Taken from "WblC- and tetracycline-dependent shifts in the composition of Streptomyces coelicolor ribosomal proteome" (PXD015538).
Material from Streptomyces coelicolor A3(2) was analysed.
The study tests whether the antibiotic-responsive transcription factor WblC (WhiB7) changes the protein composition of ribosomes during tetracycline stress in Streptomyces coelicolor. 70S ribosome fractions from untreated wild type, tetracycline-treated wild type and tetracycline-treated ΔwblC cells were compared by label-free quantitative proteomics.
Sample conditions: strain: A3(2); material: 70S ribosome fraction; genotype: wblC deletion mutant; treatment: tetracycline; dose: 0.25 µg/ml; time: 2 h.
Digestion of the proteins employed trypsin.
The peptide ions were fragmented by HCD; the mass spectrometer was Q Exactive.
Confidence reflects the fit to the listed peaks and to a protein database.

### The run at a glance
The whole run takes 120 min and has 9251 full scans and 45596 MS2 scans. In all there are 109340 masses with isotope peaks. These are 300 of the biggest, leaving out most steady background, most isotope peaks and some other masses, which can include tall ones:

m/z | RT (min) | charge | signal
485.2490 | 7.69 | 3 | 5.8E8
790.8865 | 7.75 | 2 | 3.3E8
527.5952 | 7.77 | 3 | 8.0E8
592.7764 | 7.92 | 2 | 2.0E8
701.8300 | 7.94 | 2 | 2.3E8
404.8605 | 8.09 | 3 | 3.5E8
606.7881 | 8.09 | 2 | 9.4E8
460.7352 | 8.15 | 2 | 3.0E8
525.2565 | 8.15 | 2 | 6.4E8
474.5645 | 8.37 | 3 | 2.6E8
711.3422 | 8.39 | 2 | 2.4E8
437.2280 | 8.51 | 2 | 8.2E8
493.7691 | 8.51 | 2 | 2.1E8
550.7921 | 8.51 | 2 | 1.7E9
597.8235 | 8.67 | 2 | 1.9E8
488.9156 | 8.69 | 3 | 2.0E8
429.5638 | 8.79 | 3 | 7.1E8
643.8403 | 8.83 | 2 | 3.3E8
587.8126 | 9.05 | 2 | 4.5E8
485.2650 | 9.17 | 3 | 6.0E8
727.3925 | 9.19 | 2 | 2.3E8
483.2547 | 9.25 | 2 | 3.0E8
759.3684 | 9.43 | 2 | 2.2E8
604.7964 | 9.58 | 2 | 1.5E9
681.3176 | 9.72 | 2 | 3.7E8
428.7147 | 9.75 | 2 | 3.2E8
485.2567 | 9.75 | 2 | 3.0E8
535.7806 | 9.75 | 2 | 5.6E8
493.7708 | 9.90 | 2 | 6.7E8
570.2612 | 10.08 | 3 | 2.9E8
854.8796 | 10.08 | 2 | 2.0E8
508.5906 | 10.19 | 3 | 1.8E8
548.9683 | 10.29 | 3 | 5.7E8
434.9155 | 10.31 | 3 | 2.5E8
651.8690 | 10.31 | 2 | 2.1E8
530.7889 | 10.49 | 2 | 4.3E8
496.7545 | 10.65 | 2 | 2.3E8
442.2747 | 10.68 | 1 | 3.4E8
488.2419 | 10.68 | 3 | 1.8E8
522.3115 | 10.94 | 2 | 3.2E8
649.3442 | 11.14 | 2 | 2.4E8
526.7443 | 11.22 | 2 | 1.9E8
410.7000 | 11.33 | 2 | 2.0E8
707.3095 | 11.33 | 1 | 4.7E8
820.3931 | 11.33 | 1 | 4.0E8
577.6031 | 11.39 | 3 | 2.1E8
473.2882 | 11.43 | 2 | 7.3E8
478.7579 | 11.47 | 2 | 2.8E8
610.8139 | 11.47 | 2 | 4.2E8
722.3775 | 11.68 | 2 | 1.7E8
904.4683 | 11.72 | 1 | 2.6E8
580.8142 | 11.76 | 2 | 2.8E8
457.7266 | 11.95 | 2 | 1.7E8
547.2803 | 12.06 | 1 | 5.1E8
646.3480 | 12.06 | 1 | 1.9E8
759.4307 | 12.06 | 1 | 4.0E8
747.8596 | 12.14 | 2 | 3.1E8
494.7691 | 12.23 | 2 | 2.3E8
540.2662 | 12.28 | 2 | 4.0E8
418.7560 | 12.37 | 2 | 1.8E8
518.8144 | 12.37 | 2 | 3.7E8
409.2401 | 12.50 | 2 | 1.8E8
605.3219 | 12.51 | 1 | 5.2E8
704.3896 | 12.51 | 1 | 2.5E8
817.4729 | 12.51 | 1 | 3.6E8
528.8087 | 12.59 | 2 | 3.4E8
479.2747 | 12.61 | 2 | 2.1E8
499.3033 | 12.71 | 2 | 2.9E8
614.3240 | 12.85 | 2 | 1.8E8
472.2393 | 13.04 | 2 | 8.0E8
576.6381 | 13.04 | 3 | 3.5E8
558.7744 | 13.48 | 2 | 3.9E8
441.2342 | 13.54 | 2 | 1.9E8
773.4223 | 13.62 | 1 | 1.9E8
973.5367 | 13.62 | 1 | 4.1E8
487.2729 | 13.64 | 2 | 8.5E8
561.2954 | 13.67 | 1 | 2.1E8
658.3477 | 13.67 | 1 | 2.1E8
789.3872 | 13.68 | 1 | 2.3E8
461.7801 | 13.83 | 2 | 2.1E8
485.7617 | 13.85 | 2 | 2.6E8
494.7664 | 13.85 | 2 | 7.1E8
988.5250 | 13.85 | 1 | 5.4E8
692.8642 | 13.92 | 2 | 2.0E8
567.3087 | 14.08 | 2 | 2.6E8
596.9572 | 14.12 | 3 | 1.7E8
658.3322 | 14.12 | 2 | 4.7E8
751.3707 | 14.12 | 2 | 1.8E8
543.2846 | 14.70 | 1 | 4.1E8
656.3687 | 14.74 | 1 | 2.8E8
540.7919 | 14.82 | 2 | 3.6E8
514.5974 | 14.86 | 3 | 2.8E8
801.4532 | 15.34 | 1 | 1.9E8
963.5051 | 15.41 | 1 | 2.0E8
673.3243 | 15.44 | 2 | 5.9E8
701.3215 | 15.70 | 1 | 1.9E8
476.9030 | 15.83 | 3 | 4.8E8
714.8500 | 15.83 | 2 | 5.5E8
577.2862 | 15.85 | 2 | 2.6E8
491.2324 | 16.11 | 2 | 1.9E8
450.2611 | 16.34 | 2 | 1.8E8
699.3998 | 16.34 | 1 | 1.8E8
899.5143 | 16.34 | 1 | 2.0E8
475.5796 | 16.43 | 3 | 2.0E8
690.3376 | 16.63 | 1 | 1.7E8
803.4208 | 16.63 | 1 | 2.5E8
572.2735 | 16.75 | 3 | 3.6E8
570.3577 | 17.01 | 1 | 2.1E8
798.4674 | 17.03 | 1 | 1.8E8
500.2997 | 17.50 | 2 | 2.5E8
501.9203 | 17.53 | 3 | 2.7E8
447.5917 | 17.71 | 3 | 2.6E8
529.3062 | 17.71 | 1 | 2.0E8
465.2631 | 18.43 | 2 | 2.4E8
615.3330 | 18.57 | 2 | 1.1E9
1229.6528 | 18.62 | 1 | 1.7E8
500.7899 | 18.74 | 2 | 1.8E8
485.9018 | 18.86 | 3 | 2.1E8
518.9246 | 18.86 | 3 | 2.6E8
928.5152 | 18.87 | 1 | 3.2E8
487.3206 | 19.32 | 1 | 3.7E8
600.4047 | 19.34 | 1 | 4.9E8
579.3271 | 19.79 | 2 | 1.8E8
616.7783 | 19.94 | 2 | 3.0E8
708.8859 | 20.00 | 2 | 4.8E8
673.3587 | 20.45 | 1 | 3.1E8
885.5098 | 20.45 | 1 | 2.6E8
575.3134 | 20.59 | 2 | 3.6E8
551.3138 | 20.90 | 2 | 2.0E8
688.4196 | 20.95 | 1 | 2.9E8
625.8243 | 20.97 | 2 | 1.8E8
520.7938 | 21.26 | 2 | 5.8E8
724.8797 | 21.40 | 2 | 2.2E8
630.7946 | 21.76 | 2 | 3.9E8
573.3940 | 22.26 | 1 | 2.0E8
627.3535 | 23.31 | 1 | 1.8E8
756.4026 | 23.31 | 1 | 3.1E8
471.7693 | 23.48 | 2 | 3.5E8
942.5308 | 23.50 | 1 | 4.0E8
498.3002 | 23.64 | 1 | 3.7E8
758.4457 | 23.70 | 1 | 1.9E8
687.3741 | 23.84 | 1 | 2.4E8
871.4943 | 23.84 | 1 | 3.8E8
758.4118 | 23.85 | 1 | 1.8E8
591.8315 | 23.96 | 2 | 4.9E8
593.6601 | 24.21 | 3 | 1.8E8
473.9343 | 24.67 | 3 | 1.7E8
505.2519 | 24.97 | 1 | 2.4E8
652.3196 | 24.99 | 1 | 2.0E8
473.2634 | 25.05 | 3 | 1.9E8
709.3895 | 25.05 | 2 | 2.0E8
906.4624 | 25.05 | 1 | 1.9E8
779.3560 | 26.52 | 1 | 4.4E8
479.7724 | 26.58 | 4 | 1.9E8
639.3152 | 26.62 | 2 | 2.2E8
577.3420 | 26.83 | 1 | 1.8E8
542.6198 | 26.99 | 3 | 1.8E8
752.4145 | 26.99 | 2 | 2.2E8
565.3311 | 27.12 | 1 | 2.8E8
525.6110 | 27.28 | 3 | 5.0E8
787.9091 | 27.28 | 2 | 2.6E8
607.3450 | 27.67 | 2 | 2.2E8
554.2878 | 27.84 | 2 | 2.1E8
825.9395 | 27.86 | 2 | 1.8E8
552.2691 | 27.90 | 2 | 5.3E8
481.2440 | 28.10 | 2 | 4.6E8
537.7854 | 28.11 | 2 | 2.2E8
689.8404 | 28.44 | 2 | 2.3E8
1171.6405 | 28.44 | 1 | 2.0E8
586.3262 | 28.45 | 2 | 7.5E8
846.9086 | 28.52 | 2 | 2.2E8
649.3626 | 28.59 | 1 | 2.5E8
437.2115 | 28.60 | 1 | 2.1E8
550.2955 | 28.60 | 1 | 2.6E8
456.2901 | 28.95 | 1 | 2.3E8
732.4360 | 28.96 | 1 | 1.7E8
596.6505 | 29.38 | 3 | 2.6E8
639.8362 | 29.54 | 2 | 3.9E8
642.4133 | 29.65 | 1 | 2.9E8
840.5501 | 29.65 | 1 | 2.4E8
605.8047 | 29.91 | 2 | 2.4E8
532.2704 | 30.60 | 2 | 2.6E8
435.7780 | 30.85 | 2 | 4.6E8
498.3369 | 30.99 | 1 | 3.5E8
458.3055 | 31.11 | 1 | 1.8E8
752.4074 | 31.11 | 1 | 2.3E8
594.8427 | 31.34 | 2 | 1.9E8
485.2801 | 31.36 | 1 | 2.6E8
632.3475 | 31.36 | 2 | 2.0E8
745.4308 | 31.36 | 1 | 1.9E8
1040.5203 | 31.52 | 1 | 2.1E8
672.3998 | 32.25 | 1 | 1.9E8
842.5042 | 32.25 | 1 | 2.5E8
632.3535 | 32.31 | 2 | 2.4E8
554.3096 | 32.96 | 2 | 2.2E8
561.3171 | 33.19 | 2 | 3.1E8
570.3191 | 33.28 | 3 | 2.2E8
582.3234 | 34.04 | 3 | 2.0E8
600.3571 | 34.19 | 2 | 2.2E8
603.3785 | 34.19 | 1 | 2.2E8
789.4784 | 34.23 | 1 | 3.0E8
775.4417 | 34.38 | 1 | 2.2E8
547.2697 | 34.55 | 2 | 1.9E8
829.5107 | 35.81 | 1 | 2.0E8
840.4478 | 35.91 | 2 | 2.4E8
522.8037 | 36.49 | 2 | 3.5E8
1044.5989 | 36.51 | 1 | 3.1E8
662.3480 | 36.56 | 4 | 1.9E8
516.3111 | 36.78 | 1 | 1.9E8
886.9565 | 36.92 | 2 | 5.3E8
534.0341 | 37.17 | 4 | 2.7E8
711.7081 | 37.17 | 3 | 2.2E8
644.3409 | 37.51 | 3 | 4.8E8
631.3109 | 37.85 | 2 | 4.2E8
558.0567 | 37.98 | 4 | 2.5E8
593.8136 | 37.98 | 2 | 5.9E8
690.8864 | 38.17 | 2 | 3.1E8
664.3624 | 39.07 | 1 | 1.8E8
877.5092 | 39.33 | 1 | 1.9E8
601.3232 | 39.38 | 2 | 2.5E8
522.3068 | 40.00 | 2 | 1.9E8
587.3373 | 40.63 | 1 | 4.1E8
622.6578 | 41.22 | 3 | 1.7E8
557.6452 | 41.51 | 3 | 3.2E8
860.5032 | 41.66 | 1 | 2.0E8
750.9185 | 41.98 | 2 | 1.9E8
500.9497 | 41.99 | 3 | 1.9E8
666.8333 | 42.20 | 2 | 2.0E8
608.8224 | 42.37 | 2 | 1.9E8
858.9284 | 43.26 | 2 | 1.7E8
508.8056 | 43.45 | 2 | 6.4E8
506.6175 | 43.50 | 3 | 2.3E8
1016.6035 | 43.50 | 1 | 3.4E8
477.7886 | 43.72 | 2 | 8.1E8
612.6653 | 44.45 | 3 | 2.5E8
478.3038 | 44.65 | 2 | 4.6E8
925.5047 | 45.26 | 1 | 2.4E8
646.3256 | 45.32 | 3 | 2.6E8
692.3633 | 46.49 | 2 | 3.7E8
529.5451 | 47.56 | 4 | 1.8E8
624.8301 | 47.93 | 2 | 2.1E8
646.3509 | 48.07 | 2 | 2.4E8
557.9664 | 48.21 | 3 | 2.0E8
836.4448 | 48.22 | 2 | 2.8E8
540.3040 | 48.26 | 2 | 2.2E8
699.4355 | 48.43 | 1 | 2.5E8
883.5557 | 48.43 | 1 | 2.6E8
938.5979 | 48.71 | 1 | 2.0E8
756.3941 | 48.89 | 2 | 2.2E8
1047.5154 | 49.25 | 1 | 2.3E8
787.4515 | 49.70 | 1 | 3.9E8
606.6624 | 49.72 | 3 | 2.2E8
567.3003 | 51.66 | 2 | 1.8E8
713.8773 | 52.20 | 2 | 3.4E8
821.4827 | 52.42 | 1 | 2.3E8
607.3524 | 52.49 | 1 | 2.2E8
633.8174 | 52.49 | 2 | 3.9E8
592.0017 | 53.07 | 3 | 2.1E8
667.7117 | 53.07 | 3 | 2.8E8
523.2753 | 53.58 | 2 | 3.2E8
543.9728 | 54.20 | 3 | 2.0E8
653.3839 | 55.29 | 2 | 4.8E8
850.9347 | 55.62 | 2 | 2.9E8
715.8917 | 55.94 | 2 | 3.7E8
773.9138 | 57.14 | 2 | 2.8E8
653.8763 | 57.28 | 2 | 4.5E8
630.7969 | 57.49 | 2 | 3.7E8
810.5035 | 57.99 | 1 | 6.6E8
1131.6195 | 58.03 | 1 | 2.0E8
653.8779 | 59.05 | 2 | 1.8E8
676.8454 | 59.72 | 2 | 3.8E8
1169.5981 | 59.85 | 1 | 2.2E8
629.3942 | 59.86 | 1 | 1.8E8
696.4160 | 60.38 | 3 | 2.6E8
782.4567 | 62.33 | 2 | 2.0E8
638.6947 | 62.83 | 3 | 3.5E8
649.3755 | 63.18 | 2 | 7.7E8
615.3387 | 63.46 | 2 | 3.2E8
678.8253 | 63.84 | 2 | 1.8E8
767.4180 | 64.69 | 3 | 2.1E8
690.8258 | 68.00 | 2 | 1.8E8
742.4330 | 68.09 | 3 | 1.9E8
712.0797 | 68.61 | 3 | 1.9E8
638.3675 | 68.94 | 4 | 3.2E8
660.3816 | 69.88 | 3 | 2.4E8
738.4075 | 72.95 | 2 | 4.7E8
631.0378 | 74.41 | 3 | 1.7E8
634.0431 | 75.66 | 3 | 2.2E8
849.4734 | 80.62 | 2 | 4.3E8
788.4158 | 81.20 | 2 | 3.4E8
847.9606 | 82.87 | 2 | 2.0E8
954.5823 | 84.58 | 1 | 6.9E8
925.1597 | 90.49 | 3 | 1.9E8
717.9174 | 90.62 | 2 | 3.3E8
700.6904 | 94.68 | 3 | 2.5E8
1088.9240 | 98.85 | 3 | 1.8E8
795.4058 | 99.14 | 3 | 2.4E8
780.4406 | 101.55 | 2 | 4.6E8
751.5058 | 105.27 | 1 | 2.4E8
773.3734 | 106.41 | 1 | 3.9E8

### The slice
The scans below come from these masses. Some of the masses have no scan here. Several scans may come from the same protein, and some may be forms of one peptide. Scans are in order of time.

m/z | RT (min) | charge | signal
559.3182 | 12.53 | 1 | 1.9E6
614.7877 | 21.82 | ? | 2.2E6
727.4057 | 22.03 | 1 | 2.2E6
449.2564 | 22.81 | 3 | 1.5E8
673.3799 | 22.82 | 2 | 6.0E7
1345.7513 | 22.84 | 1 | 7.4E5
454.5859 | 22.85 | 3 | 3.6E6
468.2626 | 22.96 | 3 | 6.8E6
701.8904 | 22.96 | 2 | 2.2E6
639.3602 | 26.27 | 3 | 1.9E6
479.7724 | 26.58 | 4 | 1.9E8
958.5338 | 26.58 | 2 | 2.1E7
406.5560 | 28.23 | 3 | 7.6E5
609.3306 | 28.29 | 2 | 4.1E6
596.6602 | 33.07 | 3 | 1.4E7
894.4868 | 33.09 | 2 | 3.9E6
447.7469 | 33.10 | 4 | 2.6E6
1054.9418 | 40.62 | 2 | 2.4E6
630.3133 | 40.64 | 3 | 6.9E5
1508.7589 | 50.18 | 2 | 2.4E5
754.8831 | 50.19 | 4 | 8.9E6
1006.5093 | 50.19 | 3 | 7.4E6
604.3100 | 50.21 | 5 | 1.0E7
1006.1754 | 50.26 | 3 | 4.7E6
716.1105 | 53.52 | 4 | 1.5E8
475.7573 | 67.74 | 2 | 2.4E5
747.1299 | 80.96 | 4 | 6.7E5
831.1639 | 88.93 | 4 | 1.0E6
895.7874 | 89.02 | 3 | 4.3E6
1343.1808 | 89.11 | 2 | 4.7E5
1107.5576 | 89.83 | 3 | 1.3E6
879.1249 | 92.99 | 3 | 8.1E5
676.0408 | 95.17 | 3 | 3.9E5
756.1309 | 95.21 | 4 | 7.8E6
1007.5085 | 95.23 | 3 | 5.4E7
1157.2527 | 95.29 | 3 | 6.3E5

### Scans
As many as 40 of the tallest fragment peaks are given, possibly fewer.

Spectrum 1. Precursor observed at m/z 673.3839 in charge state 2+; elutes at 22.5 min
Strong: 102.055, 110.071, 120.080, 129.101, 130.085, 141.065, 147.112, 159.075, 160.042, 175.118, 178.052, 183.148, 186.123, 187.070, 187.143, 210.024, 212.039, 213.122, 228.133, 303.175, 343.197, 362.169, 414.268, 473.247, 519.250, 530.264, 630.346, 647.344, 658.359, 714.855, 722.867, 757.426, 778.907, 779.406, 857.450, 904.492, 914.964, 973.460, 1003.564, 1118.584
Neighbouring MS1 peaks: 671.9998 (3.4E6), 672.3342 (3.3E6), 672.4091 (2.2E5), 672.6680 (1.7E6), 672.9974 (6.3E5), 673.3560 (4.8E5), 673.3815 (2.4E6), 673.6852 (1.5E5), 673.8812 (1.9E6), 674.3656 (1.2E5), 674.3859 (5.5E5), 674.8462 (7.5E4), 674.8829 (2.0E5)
Peak labels:
- y1, 175.118
- y5, 473.247
- y6, 530.264
- y7, 658.359
- y8, 757.426
- y9, 904.492
- y10, 1003.564
- y11, 1118.584
- b3, 343.197
- int. DVF, 362.169
- Imm-F, 120.080
Plausible peptides: {"KVDVFVKGPGSGR": 0.90}

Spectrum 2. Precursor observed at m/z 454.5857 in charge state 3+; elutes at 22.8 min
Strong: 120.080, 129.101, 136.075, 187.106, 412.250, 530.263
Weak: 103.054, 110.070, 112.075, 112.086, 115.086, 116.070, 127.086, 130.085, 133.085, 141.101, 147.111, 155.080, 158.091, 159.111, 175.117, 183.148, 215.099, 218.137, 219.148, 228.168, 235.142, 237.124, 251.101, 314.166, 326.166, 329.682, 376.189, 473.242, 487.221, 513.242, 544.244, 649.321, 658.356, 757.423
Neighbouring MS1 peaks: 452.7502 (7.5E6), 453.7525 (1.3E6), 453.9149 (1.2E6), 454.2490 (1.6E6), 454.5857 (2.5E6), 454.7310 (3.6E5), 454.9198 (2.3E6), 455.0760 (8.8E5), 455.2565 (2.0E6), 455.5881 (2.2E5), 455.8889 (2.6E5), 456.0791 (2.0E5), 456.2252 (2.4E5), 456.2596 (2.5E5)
Peak labels: -
Plausible peptides: no reliable match

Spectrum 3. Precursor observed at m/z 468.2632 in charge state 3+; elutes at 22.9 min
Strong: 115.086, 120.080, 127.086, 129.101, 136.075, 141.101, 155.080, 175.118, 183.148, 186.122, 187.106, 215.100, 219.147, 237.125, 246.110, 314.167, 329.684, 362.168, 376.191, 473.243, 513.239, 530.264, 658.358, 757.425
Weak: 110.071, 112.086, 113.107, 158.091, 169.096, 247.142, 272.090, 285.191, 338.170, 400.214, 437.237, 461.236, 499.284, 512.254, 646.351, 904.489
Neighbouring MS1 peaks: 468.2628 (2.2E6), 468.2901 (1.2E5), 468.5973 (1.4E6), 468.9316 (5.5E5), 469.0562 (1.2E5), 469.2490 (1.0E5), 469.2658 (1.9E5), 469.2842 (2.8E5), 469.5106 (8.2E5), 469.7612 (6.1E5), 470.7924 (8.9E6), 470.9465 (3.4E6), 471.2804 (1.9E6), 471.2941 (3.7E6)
Against scan 1, this peptide measures about 57.01 Da heavier. Recurring here: that scan's y1, y5, y6, y7, y8 and y9. Shifted by that mass: that scan's b3 to 400.214.
Peak labels:
- y1, 175.118
- y4, 376.191
- y5, 473.243
- y5(2+), 237.125
- y6, 530.264
- y7, 658.358
- y7(2+), 329.684
- y8, 757.425
- y9, 904.489
- b1, 186.122
- b2, 285.191
- b3, 400.214
- b4, 499.284
- b5, 646.351
- y1-NH3, 158.091
- y6-H2O, 512.254
- y6-NH3, 513.239
- int. GP-CO, 127.086
- int. GP, 155.080
- int. VD-CO, 187.106
- int. VD, 215.100
- int. VF-CO, 219.147
- int. VF, 247.142
- int. VDV, 314.167
- int. DVF, 362.168
- int. VDVF, 461.236
- Imm-R-NH3, 112.086
- Imm-F, 120.080
Plausible peptides: {"(+57.02)-KVDVFVKGPGSGR": 0.50, "K(+57.02)VDVFVKGPGSGR": 0.35}

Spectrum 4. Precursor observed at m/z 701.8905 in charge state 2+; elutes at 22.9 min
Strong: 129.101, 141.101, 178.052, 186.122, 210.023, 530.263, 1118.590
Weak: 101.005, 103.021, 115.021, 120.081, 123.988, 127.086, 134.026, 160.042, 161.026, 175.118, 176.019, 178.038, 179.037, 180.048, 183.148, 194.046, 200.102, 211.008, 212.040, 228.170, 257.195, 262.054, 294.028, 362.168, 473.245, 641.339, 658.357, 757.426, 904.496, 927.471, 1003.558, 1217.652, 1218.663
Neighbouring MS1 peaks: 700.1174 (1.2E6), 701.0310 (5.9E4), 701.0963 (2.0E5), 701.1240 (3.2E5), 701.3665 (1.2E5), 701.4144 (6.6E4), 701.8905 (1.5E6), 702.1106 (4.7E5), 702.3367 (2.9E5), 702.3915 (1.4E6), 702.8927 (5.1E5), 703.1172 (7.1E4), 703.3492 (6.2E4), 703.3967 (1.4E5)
Peak labels:
- y1, 175.118
- y5, 473.245
- y6, 530.263
- y7, 658.357
- y8, 757.426
- y9, 904.496
- y10, 1003.558
- y11, 1118.590
- y12, 1217.652
- y7-NH3, 641.339
- a2, 257.195
- int. DVF, 362.168
- Imm-F, 120.081
- y12+i, 1218.663
Plausible peptides: {"K(+57.02)VDVFVKGPGSGR": 0.45, "(+57.02)-KVDVFVKGPGSGR": 0.40}

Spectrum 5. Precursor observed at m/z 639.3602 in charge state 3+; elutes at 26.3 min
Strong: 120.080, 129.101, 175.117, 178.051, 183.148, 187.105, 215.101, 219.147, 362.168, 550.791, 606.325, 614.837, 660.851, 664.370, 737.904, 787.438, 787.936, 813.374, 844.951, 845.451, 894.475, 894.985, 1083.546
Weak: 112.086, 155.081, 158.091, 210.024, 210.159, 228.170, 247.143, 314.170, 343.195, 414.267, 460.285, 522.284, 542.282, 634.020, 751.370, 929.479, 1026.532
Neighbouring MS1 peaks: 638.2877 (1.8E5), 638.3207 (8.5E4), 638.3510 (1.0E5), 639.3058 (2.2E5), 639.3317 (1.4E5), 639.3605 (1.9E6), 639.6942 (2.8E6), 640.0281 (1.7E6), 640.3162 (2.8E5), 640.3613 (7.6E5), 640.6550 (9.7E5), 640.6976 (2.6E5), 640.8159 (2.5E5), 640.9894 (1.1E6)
Peak labels:
- y1, 175.117
- y4, 460.285
- y10(2+), 522.284
- y11(2+), 550.791
- y12(2+), 614.837
- y14(2+), 737.904
- y15(2+), 787.438
- y16(2+), 844.951
- b2, 228.170
- b3, 343.195
- b13(2+), 664.370
- y1-NH3, 158.091
- y9-NH3, 929.479
- y10-NH3, 1026.532
- y11-NH3, 1083.546
- y11-NH3(2+), 542.282
- y12-NH3(2+), 606.325
- b2-H2O, 210.159
- int. GP, 155.081
- int. VD-CO, 187.105
- int. VD, 215.101
- int. VF-CO, 219.147
- int. VF, 247.143
- int. VDV, 314.170
- int. DVF, 362.168
- Imm-R-NH3, 112.086
- Imm-F, 120.080
- y15(2+)+i, 787.936
- y16(2+)+i, 845.451
Plausible peptides: {"KVDVFVKGPGSGRETAIR": 0.99}

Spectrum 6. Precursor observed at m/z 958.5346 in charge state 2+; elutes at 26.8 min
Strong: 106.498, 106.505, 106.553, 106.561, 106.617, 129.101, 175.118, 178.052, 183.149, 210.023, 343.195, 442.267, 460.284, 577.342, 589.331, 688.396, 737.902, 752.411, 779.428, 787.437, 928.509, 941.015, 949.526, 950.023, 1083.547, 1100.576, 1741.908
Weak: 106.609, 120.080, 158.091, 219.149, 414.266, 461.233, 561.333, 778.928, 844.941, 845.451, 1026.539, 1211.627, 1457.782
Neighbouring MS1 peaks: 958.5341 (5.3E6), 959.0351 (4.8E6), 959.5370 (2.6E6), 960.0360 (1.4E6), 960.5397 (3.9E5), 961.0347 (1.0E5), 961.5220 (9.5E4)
Same neutral mass as scan 5, in a different charge state and at about the same time. The peaks in common include that scan's b3, y1, y4, y14(2+), y15(2+) and y16(2+).
Peak labels:
- y1, 175.118
- y4, 460.284
- y11, 1100.576
- y14(2+), 737.902
- y15(2+), 787.437
- y16(2+), 844.941
- b3, 343.195
- b4, 442.267
- b5, 589.331
- b6, 688.396
- y1-NH3, 158.091
- y11-NH3, 1083.547
- y12-NH3, 1211.627
- y14-NH3, 1457.782
- y15-NH3(2+), 778.928
- a4, 414.266
- a5, 561.333
- precursor-H2O(2+), 949.526
- precursor-NH3(2+), 950.023
- int. VDVF, 461.233
- Imm-F, 120.080
Plausible peptides: {"KVDVFVKGPGSGRETAIR": 0.99}

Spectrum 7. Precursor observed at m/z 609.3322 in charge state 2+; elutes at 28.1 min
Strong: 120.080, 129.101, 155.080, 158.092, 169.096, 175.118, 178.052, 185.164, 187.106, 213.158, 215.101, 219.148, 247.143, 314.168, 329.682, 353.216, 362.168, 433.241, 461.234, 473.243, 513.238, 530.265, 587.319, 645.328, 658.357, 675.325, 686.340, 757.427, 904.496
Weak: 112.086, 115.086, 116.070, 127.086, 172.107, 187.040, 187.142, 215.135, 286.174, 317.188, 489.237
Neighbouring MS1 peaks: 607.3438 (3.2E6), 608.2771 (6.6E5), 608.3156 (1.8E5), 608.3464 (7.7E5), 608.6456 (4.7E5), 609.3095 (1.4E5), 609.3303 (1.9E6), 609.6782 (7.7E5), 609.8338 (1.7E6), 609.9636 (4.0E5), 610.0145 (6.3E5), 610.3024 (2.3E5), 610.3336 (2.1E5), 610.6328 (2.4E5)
Compared with scan 1, the neutral mass is about 128.10 Da lighter. The peaks in common include that scan's y1, y5, y6, y7, y8 and y9.
Peak labels:
- y1, 175.118
- y5, 473.243
- y6, 530.265
- y7, 658.357
- y7(2+), 329.682
- y8, 757.427
- y9, 904.496
- b2, 215.101
- b3, 314.168
- b4, 461.234
- y1-NH3, 158.092
- y6-NH3, 513.238
- a2, 187.106
- a3, 286.174
- a4, 433.241
- int. GP-CO, 127.086
- int. GP, 155.080
- int. VF-CO, 219.148
- int. VF, 247.143
- int. DVF, 362.168
- Imm-R-NH3, 112.086
- Imm-F, 120.080
Plausible peptides: {"VDVFVKGPGSGR": 0.99}

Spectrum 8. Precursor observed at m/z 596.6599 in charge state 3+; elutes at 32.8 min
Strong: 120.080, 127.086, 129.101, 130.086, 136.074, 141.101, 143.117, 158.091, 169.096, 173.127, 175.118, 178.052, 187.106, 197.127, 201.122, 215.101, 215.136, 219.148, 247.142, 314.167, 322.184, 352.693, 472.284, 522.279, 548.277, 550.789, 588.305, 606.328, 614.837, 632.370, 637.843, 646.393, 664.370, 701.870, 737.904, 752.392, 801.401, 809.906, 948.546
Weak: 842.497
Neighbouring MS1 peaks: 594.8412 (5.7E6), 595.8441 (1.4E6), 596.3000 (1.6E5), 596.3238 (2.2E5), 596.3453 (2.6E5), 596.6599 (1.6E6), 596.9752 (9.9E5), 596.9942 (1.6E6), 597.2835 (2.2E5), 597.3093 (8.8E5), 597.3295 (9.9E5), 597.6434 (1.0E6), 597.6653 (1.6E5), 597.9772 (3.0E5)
Relative to scan 6, this peptide measures about 128.10 Da lighter. Recurring here: scan 6's y1 and y14(2+). Shifted by that mass: that scan's b3 to 215.101 (b2 here), b4 to 314.167 (b3 here).
Peak labels:
- y1, 175.118
- y11(2+), 550.789
- y12(2+), 614.837
- y13(2+), 664.370
- y14(2+), 737.904
- b2, 215.101
- b3, 314.167
- b11(2+), 522.279
- y1-NH3, 158.091
- y12-NH3(2+), 606.328
- a2, 187.106
- int. VF-CO, 219.148
- int. VF, 247.142
- Imm-F, 120.080
Plausible peptides: {"VDVFVKGPGSGRETAIR": 0.90}

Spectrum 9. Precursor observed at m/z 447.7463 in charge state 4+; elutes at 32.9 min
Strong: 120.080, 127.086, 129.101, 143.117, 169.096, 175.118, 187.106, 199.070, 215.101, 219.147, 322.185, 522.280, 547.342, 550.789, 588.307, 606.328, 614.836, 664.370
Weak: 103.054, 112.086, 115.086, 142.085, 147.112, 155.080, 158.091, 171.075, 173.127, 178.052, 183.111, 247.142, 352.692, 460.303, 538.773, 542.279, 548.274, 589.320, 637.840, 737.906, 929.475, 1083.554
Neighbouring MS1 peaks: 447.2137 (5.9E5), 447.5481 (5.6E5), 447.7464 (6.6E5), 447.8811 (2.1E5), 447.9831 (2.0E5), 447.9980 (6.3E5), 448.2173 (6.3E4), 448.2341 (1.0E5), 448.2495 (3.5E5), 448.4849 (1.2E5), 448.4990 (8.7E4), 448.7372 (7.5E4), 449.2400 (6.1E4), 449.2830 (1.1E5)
The same neutral mass as scan 8, in a different charge state and at about the same time. Recurring here: scan 8's b2, b11(2+), y1, y11(2+), y12(2+), y13(2+) and y14(2+).
Peak labels:
- y1, 175.118
- y5, 589.320
- y11(2+), 550.789
- y12(2+), 614.836
- y13(2+), 664.370
- y14(2+), 737.906
- b2, 215.101
- b11(2+), 522.280
- y1-NH3, 158.091
- y9-NH3, 929.475
- y11-NH3, 1083.554
- y11-NH3(2+), 542.279
- y12-NH3(2+), 606.328
- a2, 187.106
- int. GP-CO, 127.086
- int. GP, 155.080
- int. VF-CO, 219.147
- int. VF, 247.142
- Imm-R-NH3, 112.086
- Imm-F, 120.080
Plausible peptides: {"VDVFVKGPGSGRETAIR": 0.99}

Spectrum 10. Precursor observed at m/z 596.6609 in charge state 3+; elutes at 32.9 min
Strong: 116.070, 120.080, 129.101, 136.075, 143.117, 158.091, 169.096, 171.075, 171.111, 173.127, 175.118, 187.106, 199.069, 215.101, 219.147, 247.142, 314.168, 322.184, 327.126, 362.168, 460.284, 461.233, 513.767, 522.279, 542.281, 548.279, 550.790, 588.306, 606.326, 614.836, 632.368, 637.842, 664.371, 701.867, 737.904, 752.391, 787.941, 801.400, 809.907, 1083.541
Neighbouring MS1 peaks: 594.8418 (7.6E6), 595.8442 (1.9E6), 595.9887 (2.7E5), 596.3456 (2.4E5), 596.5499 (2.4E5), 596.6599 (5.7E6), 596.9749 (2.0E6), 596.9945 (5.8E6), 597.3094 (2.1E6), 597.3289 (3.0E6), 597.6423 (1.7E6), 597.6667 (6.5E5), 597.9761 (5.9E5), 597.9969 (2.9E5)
The same precursor as scan 8 and at about the same time. Shared peaks include scan 8's b2, b3, b11(2+), y1, y11(2+), y12(2+), y13(2+) and y14(2+).
Peak labels:
- y1, 175.118
- y4, 460.284
- y11(2+), 550.790
- y12(2+), 614.836
- y13(2+), 664.371
- y14(2+), 737.904
- b2, 215.101
- b3, 314.168
- b4, 461.233
- b11(2+), 522.279
- y1-NH3, 158.091
- y11-NH3, 1083.541
- y11-NH3(2+), 542.281
- y12-NH3(2+), 606.326
- b11-NH3(2+), 513.767
- a2, 187.106
- int. VF-CO, 219.147
- int. VF, 247.142
- int. DVF, 362.168
- Imm-F, 120.080
Plausible peptides: {"VDVFVKGPGSGRETAIR": 0.99}

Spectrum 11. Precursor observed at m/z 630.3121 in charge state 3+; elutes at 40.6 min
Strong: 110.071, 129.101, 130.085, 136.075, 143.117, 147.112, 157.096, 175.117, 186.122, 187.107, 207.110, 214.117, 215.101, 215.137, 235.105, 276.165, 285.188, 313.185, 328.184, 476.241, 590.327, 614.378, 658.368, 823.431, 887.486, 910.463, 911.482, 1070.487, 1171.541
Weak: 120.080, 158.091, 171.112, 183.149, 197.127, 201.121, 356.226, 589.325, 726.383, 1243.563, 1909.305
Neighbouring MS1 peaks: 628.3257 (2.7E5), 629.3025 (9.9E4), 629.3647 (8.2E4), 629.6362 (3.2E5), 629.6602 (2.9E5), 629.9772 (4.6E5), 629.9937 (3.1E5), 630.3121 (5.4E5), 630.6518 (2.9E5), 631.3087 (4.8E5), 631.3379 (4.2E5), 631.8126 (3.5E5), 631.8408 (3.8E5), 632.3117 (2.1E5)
Peak labels:
- y1, 175.117
- y2, 276.165
- y4, 476.241
- y5, 589.325
- y6, 726.383
- y7, 823.431
- y8, 910.463
- y9, 1070.487
- y10, 1171.541
- b2, 157.096
- b3, 214.117
- b4, 313.185
- y1-NH3, 158.091
- a2, 129.101
- a3, 186.122
- a4, 285.188
- int. VA-CO, 143.117
- int. VA, 171.112
- int. AY-CO, 207.110
- int. AY, 235.105
- Imm-H, 110.071
- Imm-Y, 136.075
- y5+i, 590.327
Plausible peptides: {"VGGVVAYATC(+57.02)SPHLAETR isolated at M+1": 0.99}

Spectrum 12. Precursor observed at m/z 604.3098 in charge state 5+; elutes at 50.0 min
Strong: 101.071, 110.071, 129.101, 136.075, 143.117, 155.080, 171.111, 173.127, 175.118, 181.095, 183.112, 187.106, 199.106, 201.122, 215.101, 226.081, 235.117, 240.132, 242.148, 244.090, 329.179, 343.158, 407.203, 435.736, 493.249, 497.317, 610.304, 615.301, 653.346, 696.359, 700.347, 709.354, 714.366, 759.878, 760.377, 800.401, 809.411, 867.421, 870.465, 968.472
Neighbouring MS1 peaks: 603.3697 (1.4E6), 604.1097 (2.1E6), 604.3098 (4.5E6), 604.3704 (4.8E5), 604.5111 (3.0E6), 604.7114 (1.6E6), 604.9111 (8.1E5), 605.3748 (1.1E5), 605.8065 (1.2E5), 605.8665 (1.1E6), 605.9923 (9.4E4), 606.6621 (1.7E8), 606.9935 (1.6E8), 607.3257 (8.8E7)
Peak labels:
- y1, 175.118
- y4, 497.317
- y7, 870.465
- y7(2+), 435.736
- y8(2+), 493.249
- y10(2+), 610.304
- y10(3+), 407.203
- y12(2+), 709.354
- y13(2+), 759.878
- y14(2+), 809.411
- b2, 201.122
- b3, 329.179
- b8, 800.401
- y8-NH3, 968.472
- y12-H2O(2+), 700.347
- b2-H2O, 183.112
- a2, 173.127
- int. GL-CO, 143.117
- int. GL, 171.111
- int. TP-H2O, 181.095
- int. DV-CO, 187.106
- int. TP, 199.106
- int. DV, 215.101
- int. PH, 235.117
- int. LQ, 242.148
- int. QD, 244.090
- int. QDV, 343.158
- Imm-Q, 101.071
- Imm-H, 110.071
- y13(2+)+i, 760.377
Plausible peptides: {"SLQATGLEVGSIQDVTPTPHN(+0.98)GC(+57.02)RPPKR isolated at M+1": 0.85, "none of these": 0.15}

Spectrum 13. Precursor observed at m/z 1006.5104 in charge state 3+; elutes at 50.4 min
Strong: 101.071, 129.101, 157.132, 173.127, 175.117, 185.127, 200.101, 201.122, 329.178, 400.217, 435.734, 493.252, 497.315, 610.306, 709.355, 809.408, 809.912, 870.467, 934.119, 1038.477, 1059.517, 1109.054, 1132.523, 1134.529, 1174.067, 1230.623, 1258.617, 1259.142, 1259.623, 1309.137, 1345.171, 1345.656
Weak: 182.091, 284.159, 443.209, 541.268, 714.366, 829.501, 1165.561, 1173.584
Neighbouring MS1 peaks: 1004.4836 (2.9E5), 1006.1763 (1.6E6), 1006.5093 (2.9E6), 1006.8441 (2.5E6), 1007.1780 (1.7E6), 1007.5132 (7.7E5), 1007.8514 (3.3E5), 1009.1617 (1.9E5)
Peak labels:
- y1, 175.117
- y4, 497.315
- y7, 870.467
- y7(2+), 435.734
- y8(2+), 493.252
- y10(2+), 610.306
- y12(2+), 709.355
- y14(2+), 809.408
- y19(2+), 1059.517
- y20(2+), 1109.054
- y21(2+), 1173.584
- y23(2+), 1258.617
- b2, 201.122
- b3, 329.178
- b4, 400.217
- b25(2+), 1309.137
- b6-NH3, 541.268
- a2, 173.127
- int. QA, 200.101
- Imm-Q, 101.071
- y14(2+)+i, 809.912
Plausible peptides: {"SLQATGLEVGSIQDVTPTPHN(+0.98)GC(+57.02)RPPKR isolated at M+1": 0.85, "none of these": 0.15}

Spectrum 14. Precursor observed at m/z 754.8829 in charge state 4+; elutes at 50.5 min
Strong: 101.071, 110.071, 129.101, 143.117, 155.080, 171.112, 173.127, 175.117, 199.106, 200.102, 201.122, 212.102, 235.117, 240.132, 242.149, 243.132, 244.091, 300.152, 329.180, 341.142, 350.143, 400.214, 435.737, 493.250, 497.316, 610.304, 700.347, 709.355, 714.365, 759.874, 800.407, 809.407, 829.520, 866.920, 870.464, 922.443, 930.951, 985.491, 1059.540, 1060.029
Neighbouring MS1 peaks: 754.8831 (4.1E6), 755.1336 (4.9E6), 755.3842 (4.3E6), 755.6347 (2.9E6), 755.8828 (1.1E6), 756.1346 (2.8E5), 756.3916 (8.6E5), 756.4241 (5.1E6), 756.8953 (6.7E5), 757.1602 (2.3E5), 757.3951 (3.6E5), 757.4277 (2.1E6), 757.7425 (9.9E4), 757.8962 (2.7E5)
Peak labels:
- y1, 175.117
- y4, 497.316
- y7, 870.464
- y7(2+), 435.737
- y8, 985.491
- y8(2+), 493.250
- y10(2+), 610.304
- y12(2+), 709.355
- y13(2+), 759.874
- y14(2+), 809.407
- y15(2+), 866.920
- y16(2+), 930.951
- b2, 201.122
- b3, 329.180
- b4, 400.214
- b8, 800.407
- y12-H2O(2+), 700.347
- y16-NH3(2+), 922.443
- a2, 173.127
- int. GL-CO, 143.117
- int. GL, 171.112
- int. TP, 199.106
- int. QA, 200.102
- int. PH, 235.117
- int. LQ, 242.149
- int. LE, 243.132
- int. QD, 244.091
- int. GLE, 300.152
- int. PHN(+0.98), 350.143
- Imm-Q, 101.071
- Imm-H, 110.071
Plausible peptides: {"SLQATGLEVGSIQDVTPTPHN(+0.98)GC(+57.02)RPPKR": 0.98}

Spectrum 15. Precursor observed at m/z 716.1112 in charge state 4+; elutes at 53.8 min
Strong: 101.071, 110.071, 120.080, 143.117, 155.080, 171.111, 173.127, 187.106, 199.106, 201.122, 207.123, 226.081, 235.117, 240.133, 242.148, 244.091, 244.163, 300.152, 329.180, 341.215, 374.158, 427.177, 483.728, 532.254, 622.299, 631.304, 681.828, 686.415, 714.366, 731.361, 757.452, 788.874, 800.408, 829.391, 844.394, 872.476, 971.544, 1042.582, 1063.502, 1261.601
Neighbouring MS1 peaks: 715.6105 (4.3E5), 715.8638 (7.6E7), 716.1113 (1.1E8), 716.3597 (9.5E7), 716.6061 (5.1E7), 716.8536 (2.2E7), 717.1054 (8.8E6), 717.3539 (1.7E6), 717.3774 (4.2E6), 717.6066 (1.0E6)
Peak labels:
- y2, 244.163
- y3, 341.215
- y3(2+), 171.111
- y6, 714.366
- y7, 829.391
- y8(2+), 483.728
- y9, 1063.502
- y9(2+), 532.254
- y11, 1261.601
- y11(2+), 631.304
- y12(2+), 681.828
- y13(2+), 731.361
- y14(2+), 788.874
- b2, 201.122
- b3, 329.180
- b8, 800.408
- y11-H2O(2+), 622.299
- y15-NH3(2+), 844.394
- a2, 173.127
- int. TP, 199.106
- int. PH-CO, 207.123
- int. PH, 235.117
- int. LQ, 242.148
- int. QD, 244.091
- int. GLE, 300.152
- int. GC(+57.02)R, 374.158
- Imm-Q, 101.071
- Imm-H, 110.071
Plausible peptides: {"SLQATGLEVGSIQDVTPTPHN(+0.98)GC(+57.02)RPPK isolated at M+1": 0.80, "none of these": 0.20}

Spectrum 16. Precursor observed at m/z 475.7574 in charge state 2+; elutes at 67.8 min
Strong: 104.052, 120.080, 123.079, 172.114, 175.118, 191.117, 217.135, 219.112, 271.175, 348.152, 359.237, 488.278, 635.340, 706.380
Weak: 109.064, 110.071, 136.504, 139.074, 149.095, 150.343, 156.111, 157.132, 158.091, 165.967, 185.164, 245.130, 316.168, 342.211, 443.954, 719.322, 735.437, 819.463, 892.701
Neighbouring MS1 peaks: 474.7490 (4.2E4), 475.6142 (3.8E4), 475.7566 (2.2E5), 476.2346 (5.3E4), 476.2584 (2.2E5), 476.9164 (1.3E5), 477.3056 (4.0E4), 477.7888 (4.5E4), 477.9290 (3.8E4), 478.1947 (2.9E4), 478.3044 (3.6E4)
Peak labels:
- y1, 175.118
- y3, 359.237
- y4, 488.278
- y5, 635.340
- y6, 706.380
- y7, 819.463
- b2, 245.130
- b3, 316.168
- y1-NH3, 158.091
- y2-NH3, 271.175
- y3-NH3, 342.211
- a2, 217.135
- int. AF-CO, 191.117
- int. AF, 219.112
- int. AFE, 348.152
- Imm-M, 104.052
- Imm-F, 120.080
Plausible peptides: {"MLAFEALR": 0.99}

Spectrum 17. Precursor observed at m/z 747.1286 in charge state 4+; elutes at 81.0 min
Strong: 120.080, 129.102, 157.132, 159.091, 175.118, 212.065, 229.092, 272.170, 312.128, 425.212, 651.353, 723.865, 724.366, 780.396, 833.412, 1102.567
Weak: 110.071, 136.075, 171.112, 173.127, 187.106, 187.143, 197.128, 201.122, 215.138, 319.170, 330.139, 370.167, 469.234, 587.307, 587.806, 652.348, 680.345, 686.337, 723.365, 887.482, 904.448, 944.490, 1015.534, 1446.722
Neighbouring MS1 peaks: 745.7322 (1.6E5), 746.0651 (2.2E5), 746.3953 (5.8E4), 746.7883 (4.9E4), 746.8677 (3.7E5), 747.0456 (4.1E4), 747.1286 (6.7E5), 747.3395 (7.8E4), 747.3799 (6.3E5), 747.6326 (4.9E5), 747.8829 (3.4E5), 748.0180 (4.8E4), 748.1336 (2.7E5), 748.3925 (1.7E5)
Peak labels:
- y1, 175.118
- y3, 319.170
- y6, 651.353
- y8, 887.482
- y9, 944.490
- y10, 1015.534
- y11, 1102.567
- y12(2+), 587.307
- y13(2+), 680.345
- y14, 1446.722
- y14(2+), 723.865
- y15(2+), 780.396
- b2, 229.092
- b3, 330.139
- b2-NH3, 212.065
- b3-H2O, 312.128
- b4-H2O, 425.212
- int. SI-CO, 173.127
- int. VS, 187.106
- int. TI-CO, 187.143
- int. TI-H2O, 197.128
- int. SI, 201.122
- int. TI, 215.138
- int. PTGN, 370.167
- Imm-H, 110.071
- Imm-F, 120.080
- Imm-W, 159.091
- y12(2+)+i, 587.806
- y14(2+)+i, 724.366
Plausible peptides: {"NNTIVSITDPTGNVISWASAGHVGFKGSR": 0.90}

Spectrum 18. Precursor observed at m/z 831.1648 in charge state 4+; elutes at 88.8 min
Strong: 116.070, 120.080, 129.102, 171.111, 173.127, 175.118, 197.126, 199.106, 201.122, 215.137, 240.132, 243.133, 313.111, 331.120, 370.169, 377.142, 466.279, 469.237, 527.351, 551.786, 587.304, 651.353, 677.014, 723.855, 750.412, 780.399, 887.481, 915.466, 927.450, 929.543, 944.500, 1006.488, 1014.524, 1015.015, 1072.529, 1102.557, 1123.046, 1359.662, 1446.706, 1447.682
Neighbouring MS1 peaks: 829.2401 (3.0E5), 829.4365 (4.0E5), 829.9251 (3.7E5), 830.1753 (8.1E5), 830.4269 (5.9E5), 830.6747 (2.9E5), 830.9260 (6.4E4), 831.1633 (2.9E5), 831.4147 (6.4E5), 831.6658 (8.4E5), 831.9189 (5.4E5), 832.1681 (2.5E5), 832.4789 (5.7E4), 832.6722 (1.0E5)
Peak labels:
- y1, 175.118
- y6, 651.353
- y7, 750.412
- y8, 887.481
- y9, 944.500
- y11, 1102.557
- y11(2+), 551.786
- y12(2+), 587.304
- y13, 1359.662
- y14, 1446.706
- y14(2+), 723.855
- y15(2+), 780.399
- y20(2+), 1015.015
- y20(3+), 677.014
- y21(2+), 1072.529
- y22(2+), 1123.046
- y20-NH3(2+), 1006.488
- int. PT-CO, 171.111
- int. SI-CO, 173.127
- int. TI-H2O, 197.126
- int. PT, 199.106
- int. SI, 201.122
- int. TI, 215.137
- Imm-F, 120.080
Plausible peptides: {"STFNNTIVSITDPTGN(+0.98)VISWASAGHVGFKGSR": 0.30, "STFNN(+0.98)TIVSITDPTGNVISWASAGHVGFKGSR": 0.10, "STFN(+0.98)NTIVSITDPTGNVISWASAGHVGFKGSR": 0.10, "none of these": 0.50}

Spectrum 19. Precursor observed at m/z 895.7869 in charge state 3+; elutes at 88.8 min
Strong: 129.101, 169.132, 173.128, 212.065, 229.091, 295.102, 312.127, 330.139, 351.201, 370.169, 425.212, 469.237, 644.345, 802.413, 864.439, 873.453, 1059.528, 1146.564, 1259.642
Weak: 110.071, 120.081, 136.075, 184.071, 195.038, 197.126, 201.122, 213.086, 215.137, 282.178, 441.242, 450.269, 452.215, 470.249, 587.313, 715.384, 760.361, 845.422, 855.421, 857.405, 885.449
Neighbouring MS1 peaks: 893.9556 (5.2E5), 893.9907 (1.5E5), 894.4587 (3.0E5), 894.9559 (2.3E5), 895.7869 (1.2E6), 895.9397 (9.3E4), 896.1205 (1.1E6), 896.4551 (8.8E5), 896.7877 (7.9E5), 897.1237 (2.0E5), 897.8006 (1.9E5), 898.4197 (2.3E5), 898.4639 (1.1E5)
Compared with scan 17, the neutral mass is about 300.15 Da lighter. Recurring here: scan 17's b2 and b3. Moved by the same mass: scan 17's y6 to 351.201 (y3 here), y9 to 644.345 (y6 here), y10 to 715.384 (y7 here), y11 to 802.413 (y8 here), y14 to 1146.564 (y11 here).
Peak labels:
- y3, 351.201
- y4, 450.269
- y6, 644.345
- y7, 715.384
- y8, 802.413
- y9, 873.453
- y10, 1059.528
- y11, 1146.564
- y12, 1259.642
- y17(2+), 864.439
- b2, 229.091
- b3, 330.139
- y1-H2O, 129.101
- b2-NH3, 212.065
- b3-H2O, 312.127
- b4-H2O, 425.212
- int. SI-CO, 173.128
- int. TI-H2O, 197.126
- int. SI, 201.122
- int. DP, 213.086
- int. TI, 215.137
- int. PTGN, 370.169
- int. PTGNV, 469.237
- Imm-H, 110.071
- Imm-F, 120.081
Plausible peptides: {"NNTIVSITDPTGNVISWASAGHVGFK": 0.90}

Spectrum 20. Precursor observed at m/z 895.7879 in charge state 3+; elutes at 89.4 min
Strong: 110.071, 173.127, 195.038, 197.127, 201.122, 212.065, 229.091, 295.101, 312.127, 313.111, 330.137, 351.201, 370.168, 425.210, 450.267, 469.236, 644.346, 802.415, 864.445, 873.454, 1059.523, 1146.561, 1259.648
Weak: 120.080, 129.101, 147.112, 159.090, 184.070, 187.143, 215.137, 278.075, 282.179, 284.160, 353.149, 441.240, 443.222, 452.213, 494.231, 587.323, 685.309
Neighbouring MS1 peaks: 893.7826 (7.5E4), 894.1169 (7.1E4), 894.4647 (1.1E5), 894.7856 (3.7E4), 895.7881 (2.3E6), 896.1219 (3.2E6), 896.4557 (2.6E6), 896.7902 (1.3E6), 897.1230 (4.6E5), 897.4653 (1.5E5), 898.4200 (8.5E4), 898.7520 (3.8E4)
The same precursor as scan 19. The peaks in common include scan 19's y4, y6, y8, y9, y10, y11, y12 and y17(2+).
Peak labels:
- y1, 147.112
- y3, 351.201
- y4, 450.267
- y5, 587.323
- y6, 644.346
- y8, 802.415
- y9, 873.454
- y10, 1059.523
- y11, 1146.561
- y12, 1259.648
- y17(2+), 864.445
- b2, 229.091
- b3, 330.137
- b4, 443.222
- y1-H2O, 129.101
- b2-NH3, 212.065
- b3-H2O, 312.127
- b3-NH3, 313.111
- b4-H2O, 425.210
- int. SI-CO, 173.127
- int. TI-CO, 187.143
- int. TI-H2O, 197.127
- int. SI, 201.122
- int. TI, 215.137
- int. PTGN, 370.168
- int. PTGNV, 469.236
- Imm-H, 110.071
- Imm-F, 120.080
- Imm-W, 159.090
Plausible peptides: {"NNTIVSITDPTGNVISWASAGHVGFK": 0.99}

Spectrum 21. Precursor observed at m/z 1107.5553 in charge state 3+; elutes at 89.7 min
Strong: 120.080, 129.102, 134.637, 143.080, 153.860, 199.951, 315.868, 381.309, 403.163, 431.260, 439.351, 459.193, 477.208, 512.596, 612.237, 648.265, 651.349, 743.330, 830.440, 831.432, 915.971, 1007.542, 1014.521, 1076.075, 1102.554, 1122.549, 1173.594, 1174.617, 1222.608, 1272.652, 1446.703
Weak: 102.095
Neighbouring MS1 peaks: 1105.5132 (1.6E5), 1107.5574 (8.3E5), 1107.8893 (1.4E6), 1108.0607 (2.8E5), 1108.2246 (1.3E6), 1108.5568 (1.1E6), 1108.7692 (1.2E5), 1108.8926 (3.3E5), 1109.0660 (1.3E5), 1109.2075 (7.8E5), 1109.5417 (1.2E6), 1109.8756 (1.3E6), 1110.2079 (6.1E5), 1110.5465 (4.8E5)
Against scan 17, this peptide measures about 335.16 Da heavier. Recurring here: that scan's y6, y11 and y14.
Peak labels:
- y6, 651.349
- y11, 1102.554
- y12, 1173.594
- y14, 1446.703
- y20(2+), 1014.521
- y22(2+), 1122.549
- y24(2+), 1222.608
- b6-NH3, 648.265
- Imm-F, 120.080
Plausible peptides: {"STFNNTIVSITDPTGNVISWASAGHVGFKGSR": 0.60, "none of these": 0.40}

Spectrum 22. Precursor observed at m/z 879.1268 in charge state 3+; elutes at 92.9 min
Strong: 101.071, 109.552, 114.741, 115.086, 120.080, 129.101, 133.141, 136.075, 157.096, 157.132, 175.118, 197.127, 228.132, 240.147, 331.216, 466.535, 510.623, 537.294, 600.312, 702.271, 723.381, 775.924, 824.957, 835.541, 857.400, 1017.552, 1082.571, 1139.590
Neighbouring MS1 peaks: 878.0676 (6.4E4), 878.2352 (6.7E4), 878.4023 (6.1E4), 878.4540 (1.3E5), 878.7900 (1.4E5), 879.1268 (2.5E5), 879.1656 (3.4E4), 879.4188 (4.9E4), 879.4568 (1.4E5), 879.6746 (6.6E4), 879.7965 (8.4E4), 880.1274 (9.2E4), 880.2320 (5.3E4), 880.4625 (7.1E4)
Peak labels:
- y1, 175.118
- y2, 331.216
- y5, 600.312
- y16(2+), 824.957
- y20(2+), 1017.552
- y22(2+), 1139.590
- b3, 228.132
- a2, 101.071
Plausible peptides: {"AGVQDEGSQLVALALANAPLDGPDRR isolated at M+2": 0.90}

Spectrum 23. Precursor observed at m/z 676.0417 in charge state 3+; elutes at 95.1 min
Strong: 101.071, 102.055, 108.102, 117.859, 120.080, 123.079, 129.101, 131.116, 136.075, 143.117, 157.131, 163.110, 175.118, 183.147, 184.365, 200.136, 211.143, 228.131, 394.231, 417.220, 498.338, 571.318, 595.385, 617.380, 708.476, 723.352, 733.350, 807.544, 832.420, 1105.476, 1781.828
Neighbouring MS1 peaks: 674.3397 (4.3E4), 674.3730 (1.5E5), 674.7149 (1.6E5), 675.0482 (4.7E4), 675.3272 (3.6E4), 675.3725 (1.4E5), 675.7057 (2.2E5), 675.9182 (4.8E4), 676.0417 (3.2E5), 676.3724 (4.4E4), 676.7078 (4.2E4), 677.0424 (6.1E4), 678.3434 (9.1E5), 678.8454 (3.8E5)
Peak labels:
- y1, 175.118
- y4, 498.338
- y5, 595.385
- y6, 708.476
- y7, 807.544
- b10, 1105.476
- a2, 143.117
- int. LP-CO, 183.147
- int. LP, 211.143
- Imm-E, 102.055
- Imm-Y, 136.075
Plausible peptides: {"AVDERDAYANLVLPPLLR isolated at M+1": 0.90}

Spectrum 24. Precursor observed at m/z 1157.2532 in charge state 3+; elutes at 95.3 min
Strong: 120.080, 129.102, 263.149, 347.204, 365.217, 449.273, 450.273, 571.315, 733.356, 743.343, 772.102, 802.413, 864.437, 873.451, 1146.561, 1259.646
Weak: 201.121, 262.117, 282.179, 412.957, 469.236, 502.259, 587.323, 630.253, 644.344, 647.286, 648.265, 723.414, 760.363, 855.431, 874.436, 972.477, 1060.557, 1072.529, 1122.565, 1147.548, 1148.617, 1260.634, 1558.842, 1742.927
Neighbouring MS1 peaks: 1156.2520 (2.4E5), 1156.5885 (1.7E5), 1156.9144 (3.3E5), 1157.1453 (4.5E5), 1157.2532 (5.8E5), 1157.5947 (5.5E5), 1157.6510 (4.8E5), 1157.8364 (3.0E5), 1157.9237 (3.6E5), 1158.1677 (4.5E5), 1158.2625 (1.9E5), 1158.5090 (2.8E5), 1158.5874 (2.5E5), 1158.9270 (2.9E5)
Relative to scan 20, the neutral mass is about 784.40 Da heavier. Recurring here: that scan's y5, y6, y8, y9, y11, y12 and y17(2+).
Peak labels:
- y5, 587.323
- y6, 644.344
- y8, 802.413
- y9, 873.451
- y11, 1146.561
- y12, 1259.646
- y17(2+), 864.437
- y19(2+), 972.477
- y21(2+), 1072.529
- b4, 450.273
- y1-H2O, 129.102
- y9-H2O, 855.431
- int. PTGNV, 469.236
- Imm-F, 120.080
Plausible peptides: {"AHIKSTFNNTIVSITDPTGNVISWASAGHVGFK": 0.90}

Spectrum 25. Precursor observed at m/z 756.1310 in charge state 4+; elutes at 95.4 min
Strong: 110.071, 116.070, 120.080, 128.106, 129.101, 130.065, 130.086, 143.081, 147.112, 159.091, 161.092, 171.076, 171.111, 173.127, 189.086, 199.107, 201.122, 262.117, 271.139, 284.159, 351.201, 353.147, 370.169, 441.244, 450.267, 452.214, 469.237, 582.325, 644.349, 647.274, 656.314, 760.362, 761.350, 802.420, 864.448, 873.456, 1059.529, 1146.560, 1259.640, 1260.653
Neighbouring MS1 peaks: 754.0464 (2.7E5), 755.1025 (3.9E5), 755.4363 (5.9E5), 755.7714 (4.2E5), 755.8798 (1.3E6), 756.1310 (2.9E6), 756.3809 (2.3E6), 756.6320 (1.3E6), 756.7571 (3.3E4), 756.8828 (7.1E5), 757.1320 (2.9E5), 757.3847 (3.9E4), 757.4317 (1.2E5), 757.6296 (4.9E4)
Peak labels:
- y1, 147.112
- y3, 351.201
- y4, 450.267
- y6, 644.349
- y8, 802.420
- y9, 873.456
- y10, 1059.529
- y11, 1146.560
- y12, 1259.640
- y17(2+), 864.448
- b2, 189.086
- y1-H2O, 129.101
- y1-NH3, 130.086
- b2-H2O, 171.076
- b6-H2O, 647.274
- b7-H2O, 760.362
- b7-NH3, 761.350
- a2, 161.092
- int. PT-CO, 171.111
- int. SI-CO, 173.127
- int. PT, 199.107
- int. SI, 201.122
- int. FN, 262.117
- int. GNV, 271.139
- int. PTGN, 370.169
- int. PTGNV, 469.237
- int. PTGNVI, 582.325
- Imm-H, 110.071
- Imm-F, 120.080
- Imm-W, 159.091
- y12+i, 1260.653
Plausible peptides: {"STFNNTIVSITDPTGNVISWASAGHVGFK isolated at M+1": 0.90}

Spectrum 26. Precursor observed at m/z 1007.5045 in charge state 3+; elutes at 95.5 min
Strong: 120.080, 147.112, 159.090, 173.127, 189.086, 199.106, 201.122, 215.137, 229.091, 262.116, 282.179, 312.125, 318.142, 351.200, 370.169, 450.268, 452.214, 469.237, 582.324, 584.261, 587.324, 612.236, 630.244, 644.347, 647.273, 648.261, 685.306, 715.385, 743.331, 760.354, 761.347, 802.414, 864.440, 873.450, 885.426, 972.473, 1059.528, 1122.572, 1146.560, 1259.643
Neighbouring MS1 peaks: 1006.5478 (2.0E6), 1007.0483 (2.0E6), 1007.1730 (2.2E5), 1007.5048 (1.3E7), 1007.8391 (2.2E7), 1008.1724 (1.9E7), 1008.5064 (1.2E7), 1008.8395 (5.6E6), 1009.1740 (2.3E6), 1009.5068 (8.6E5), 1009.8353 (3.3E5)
Compared with scan 20, this peptide measures about 335.15 Da heavier. The peaks in common include scan 20's y5, y6, y8, y9, y10, y11, y12 and y17(2+).
Peak labels:
- y1, 147.112
- y3, 351.200
- y4, 450.268
- y5, 587.324
- y6, 644.347
- y7, 715.385
- y8, 802.414
- y9, 873.450
- y10, 1059.528
- y11, 1146.560
- y12, 1259.643
- y17(2+), 864.440
- y19(2+), 972.473
- b2, 189.086
- b3-H2O, 318.142
- b6-H2O, 647.273
- b6-NH3, 648.261
- b7-H2O, 760.354
- b7-NH3, 761.347
- int. SI-CO, 173.127
- int. PT, 199.106
- int. SI, 201.122
- int. TI, 215.137
- int. NN, 229.091
- int. FN, 262.116
- int. PTGN, 370.169
- int. PTGNV, 469.237
- int. PTGNVI, 582.324
- Imm-F, 120.080
- Imm-W, 159.090
Plausible peptides: {"STFNNTIVSITDPTGNVISWASAGHVGFK": 0.99}

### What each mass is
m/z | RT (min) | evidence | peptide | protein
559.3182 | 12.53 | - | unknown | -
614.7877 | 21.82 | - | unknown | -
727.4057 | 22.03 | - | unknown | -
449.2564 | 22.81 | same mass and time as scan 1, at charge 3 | KVDVFVKGPGSGR | rpsK
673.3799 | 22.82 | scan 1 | KVDVFVKGPGSGR | rpsK
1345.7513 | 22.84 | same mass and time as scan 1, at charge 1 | KVDVFVKGPGSGR | rpsK
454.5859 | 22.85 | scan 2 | unknown | -
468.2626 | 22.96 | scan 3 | (+57.02)-KVDVFVKGPGSGR (site uncertain) | rpsK
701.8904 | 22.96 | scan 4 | K(+57.02)VDVFVKGPGSGR (site uncertain) | rpsK
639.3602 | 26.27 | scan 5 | KVDVFVKGPGSGRETAIR | rpsK
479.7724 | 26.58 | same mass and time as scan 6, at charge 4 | KVDVFVKGPGSGRETAIR | rpsK
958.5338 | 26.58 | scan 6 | KVDVFVKGPGSGRETAIR | rpsK
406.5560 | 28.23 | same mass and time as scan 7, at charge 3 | VDVFVKGPGSGR | rpsK
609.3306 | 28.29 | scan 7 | VDVFVKGPGSGR | rpsK
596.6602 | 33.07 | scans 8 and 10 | VDVFVKGPGSGRETAIR | rpsK
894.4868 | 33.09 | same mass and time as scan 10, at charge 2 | VDVFVKGPGSGRETAIR | rpsK
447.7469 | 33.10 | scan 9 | VDVFVKGPGSGRETAIR | rpsK
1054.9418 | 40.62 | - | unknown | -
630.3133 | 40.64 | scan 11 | VGGVVAYATC(+57.02)SPHLAETR isolated at M+1 | Conserved hypothetical Sun-family protein SCL6.29c (Q9L0Y7)
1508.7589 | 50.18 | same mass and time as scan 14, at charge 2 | SLQATGLEVGSIQDVTPTPHN(+0.98)GC(+57.02)RPPKR | rpsK
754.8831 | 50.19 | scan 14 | SLQATGLEVGSIQDVTPTPHN(+0.98)GC(+57.02)RPPKR | rpsK
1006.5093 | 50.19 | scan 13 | SLQATGLEVGSIQDVTPTPHN(+0.98)GC(+57.02)RPPKR isolated at M+1 | rpsK
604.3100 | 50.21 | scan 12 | SLQATGLEVGSIQDVTPTPHN(+0.98)GC(+57.02)RPPKR isolated at M+1 | rpsK
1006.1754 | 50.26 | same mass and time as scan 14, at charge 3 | SLQATGLEVGSIQDVTPTPHN(+0.98)GC(+57.02)RPPKR | rpsK
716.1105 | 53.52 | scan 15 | SLQATGLEVGSIQDVTPTPHN(+0.98)GC(+57.02)RPPK isolated at M+1 (uncertain) | rpsK, if the peptide is right
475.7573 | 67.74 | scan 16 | MLAFEALR | Conserved hypothetical Sun-family protein SCL6.29c (Q9L0Y7)
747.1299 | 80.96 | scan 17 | NNTIVSITDPTGNVISWASAGHVGFKGSR | rpsK
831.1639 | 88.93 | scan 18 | STFNNTIVSITDPTGN(+0.98)VISWASAGHVGFKGSR (only a guess) | rpsK, if the peptide is right
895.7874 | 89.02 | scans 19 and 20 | NNTIVSITDPTGNVISWASAGHVGFK | rpsK
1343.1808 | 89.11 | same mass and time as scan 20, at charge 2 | NNTIVSITDPTGNVISWASAGHVGFK | rpsK
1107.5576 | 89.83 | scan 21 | STFNNTIVSITDPTGNVISWASAGHVGFKGSR (uncertain) | rpsK, if the peptide is right
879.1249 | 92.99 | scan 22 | AGVQDEGSQLVALALANAPLDGPDRR isolated at M+2 | Conserved hypothetical Sun-family protein SCL6.29c (Q9L0Y7)
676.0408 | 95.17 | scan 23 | AVDERDAYANLVLPPLLR isolated at M+1 | Conserved hypothetical Sun-family protein SCL6.29c (Q9L0Y7)
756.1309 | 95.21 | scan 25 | STFNNTIVSITDPTGNVISWASAGHVGFK isolated at M+1 | rpsK
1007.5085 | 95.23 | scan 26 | STFNNTIVSITDPTGNVISWASAGHVGFK | rpsK
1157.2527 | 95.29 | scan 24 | AHIKSTFNNTIVSITDPTGNVISWASAGHVGFK | rpsK

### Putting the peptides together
- Scans 1, 3, 4, 5, 6, 7, 8, 9, 10, 12, 13, 14, 17, 19, 20, 24, 25 and 26: 9 peptides of Small ribosomal subunit protein uS11 (rpsK, P72403). These scans cover residues 26-61 and 86-131 of its 134 residues. Scans 15, 18 and 21 may belong here too.
- Scans 11, 16, 22 and 23: 4 peptides of Conserved hypothetical Sun-family protein SCL6.29c (SCO1472, Q9L0Y7). These scans cover residues 25-50, 261-286 and 403-420 of its 475 residues.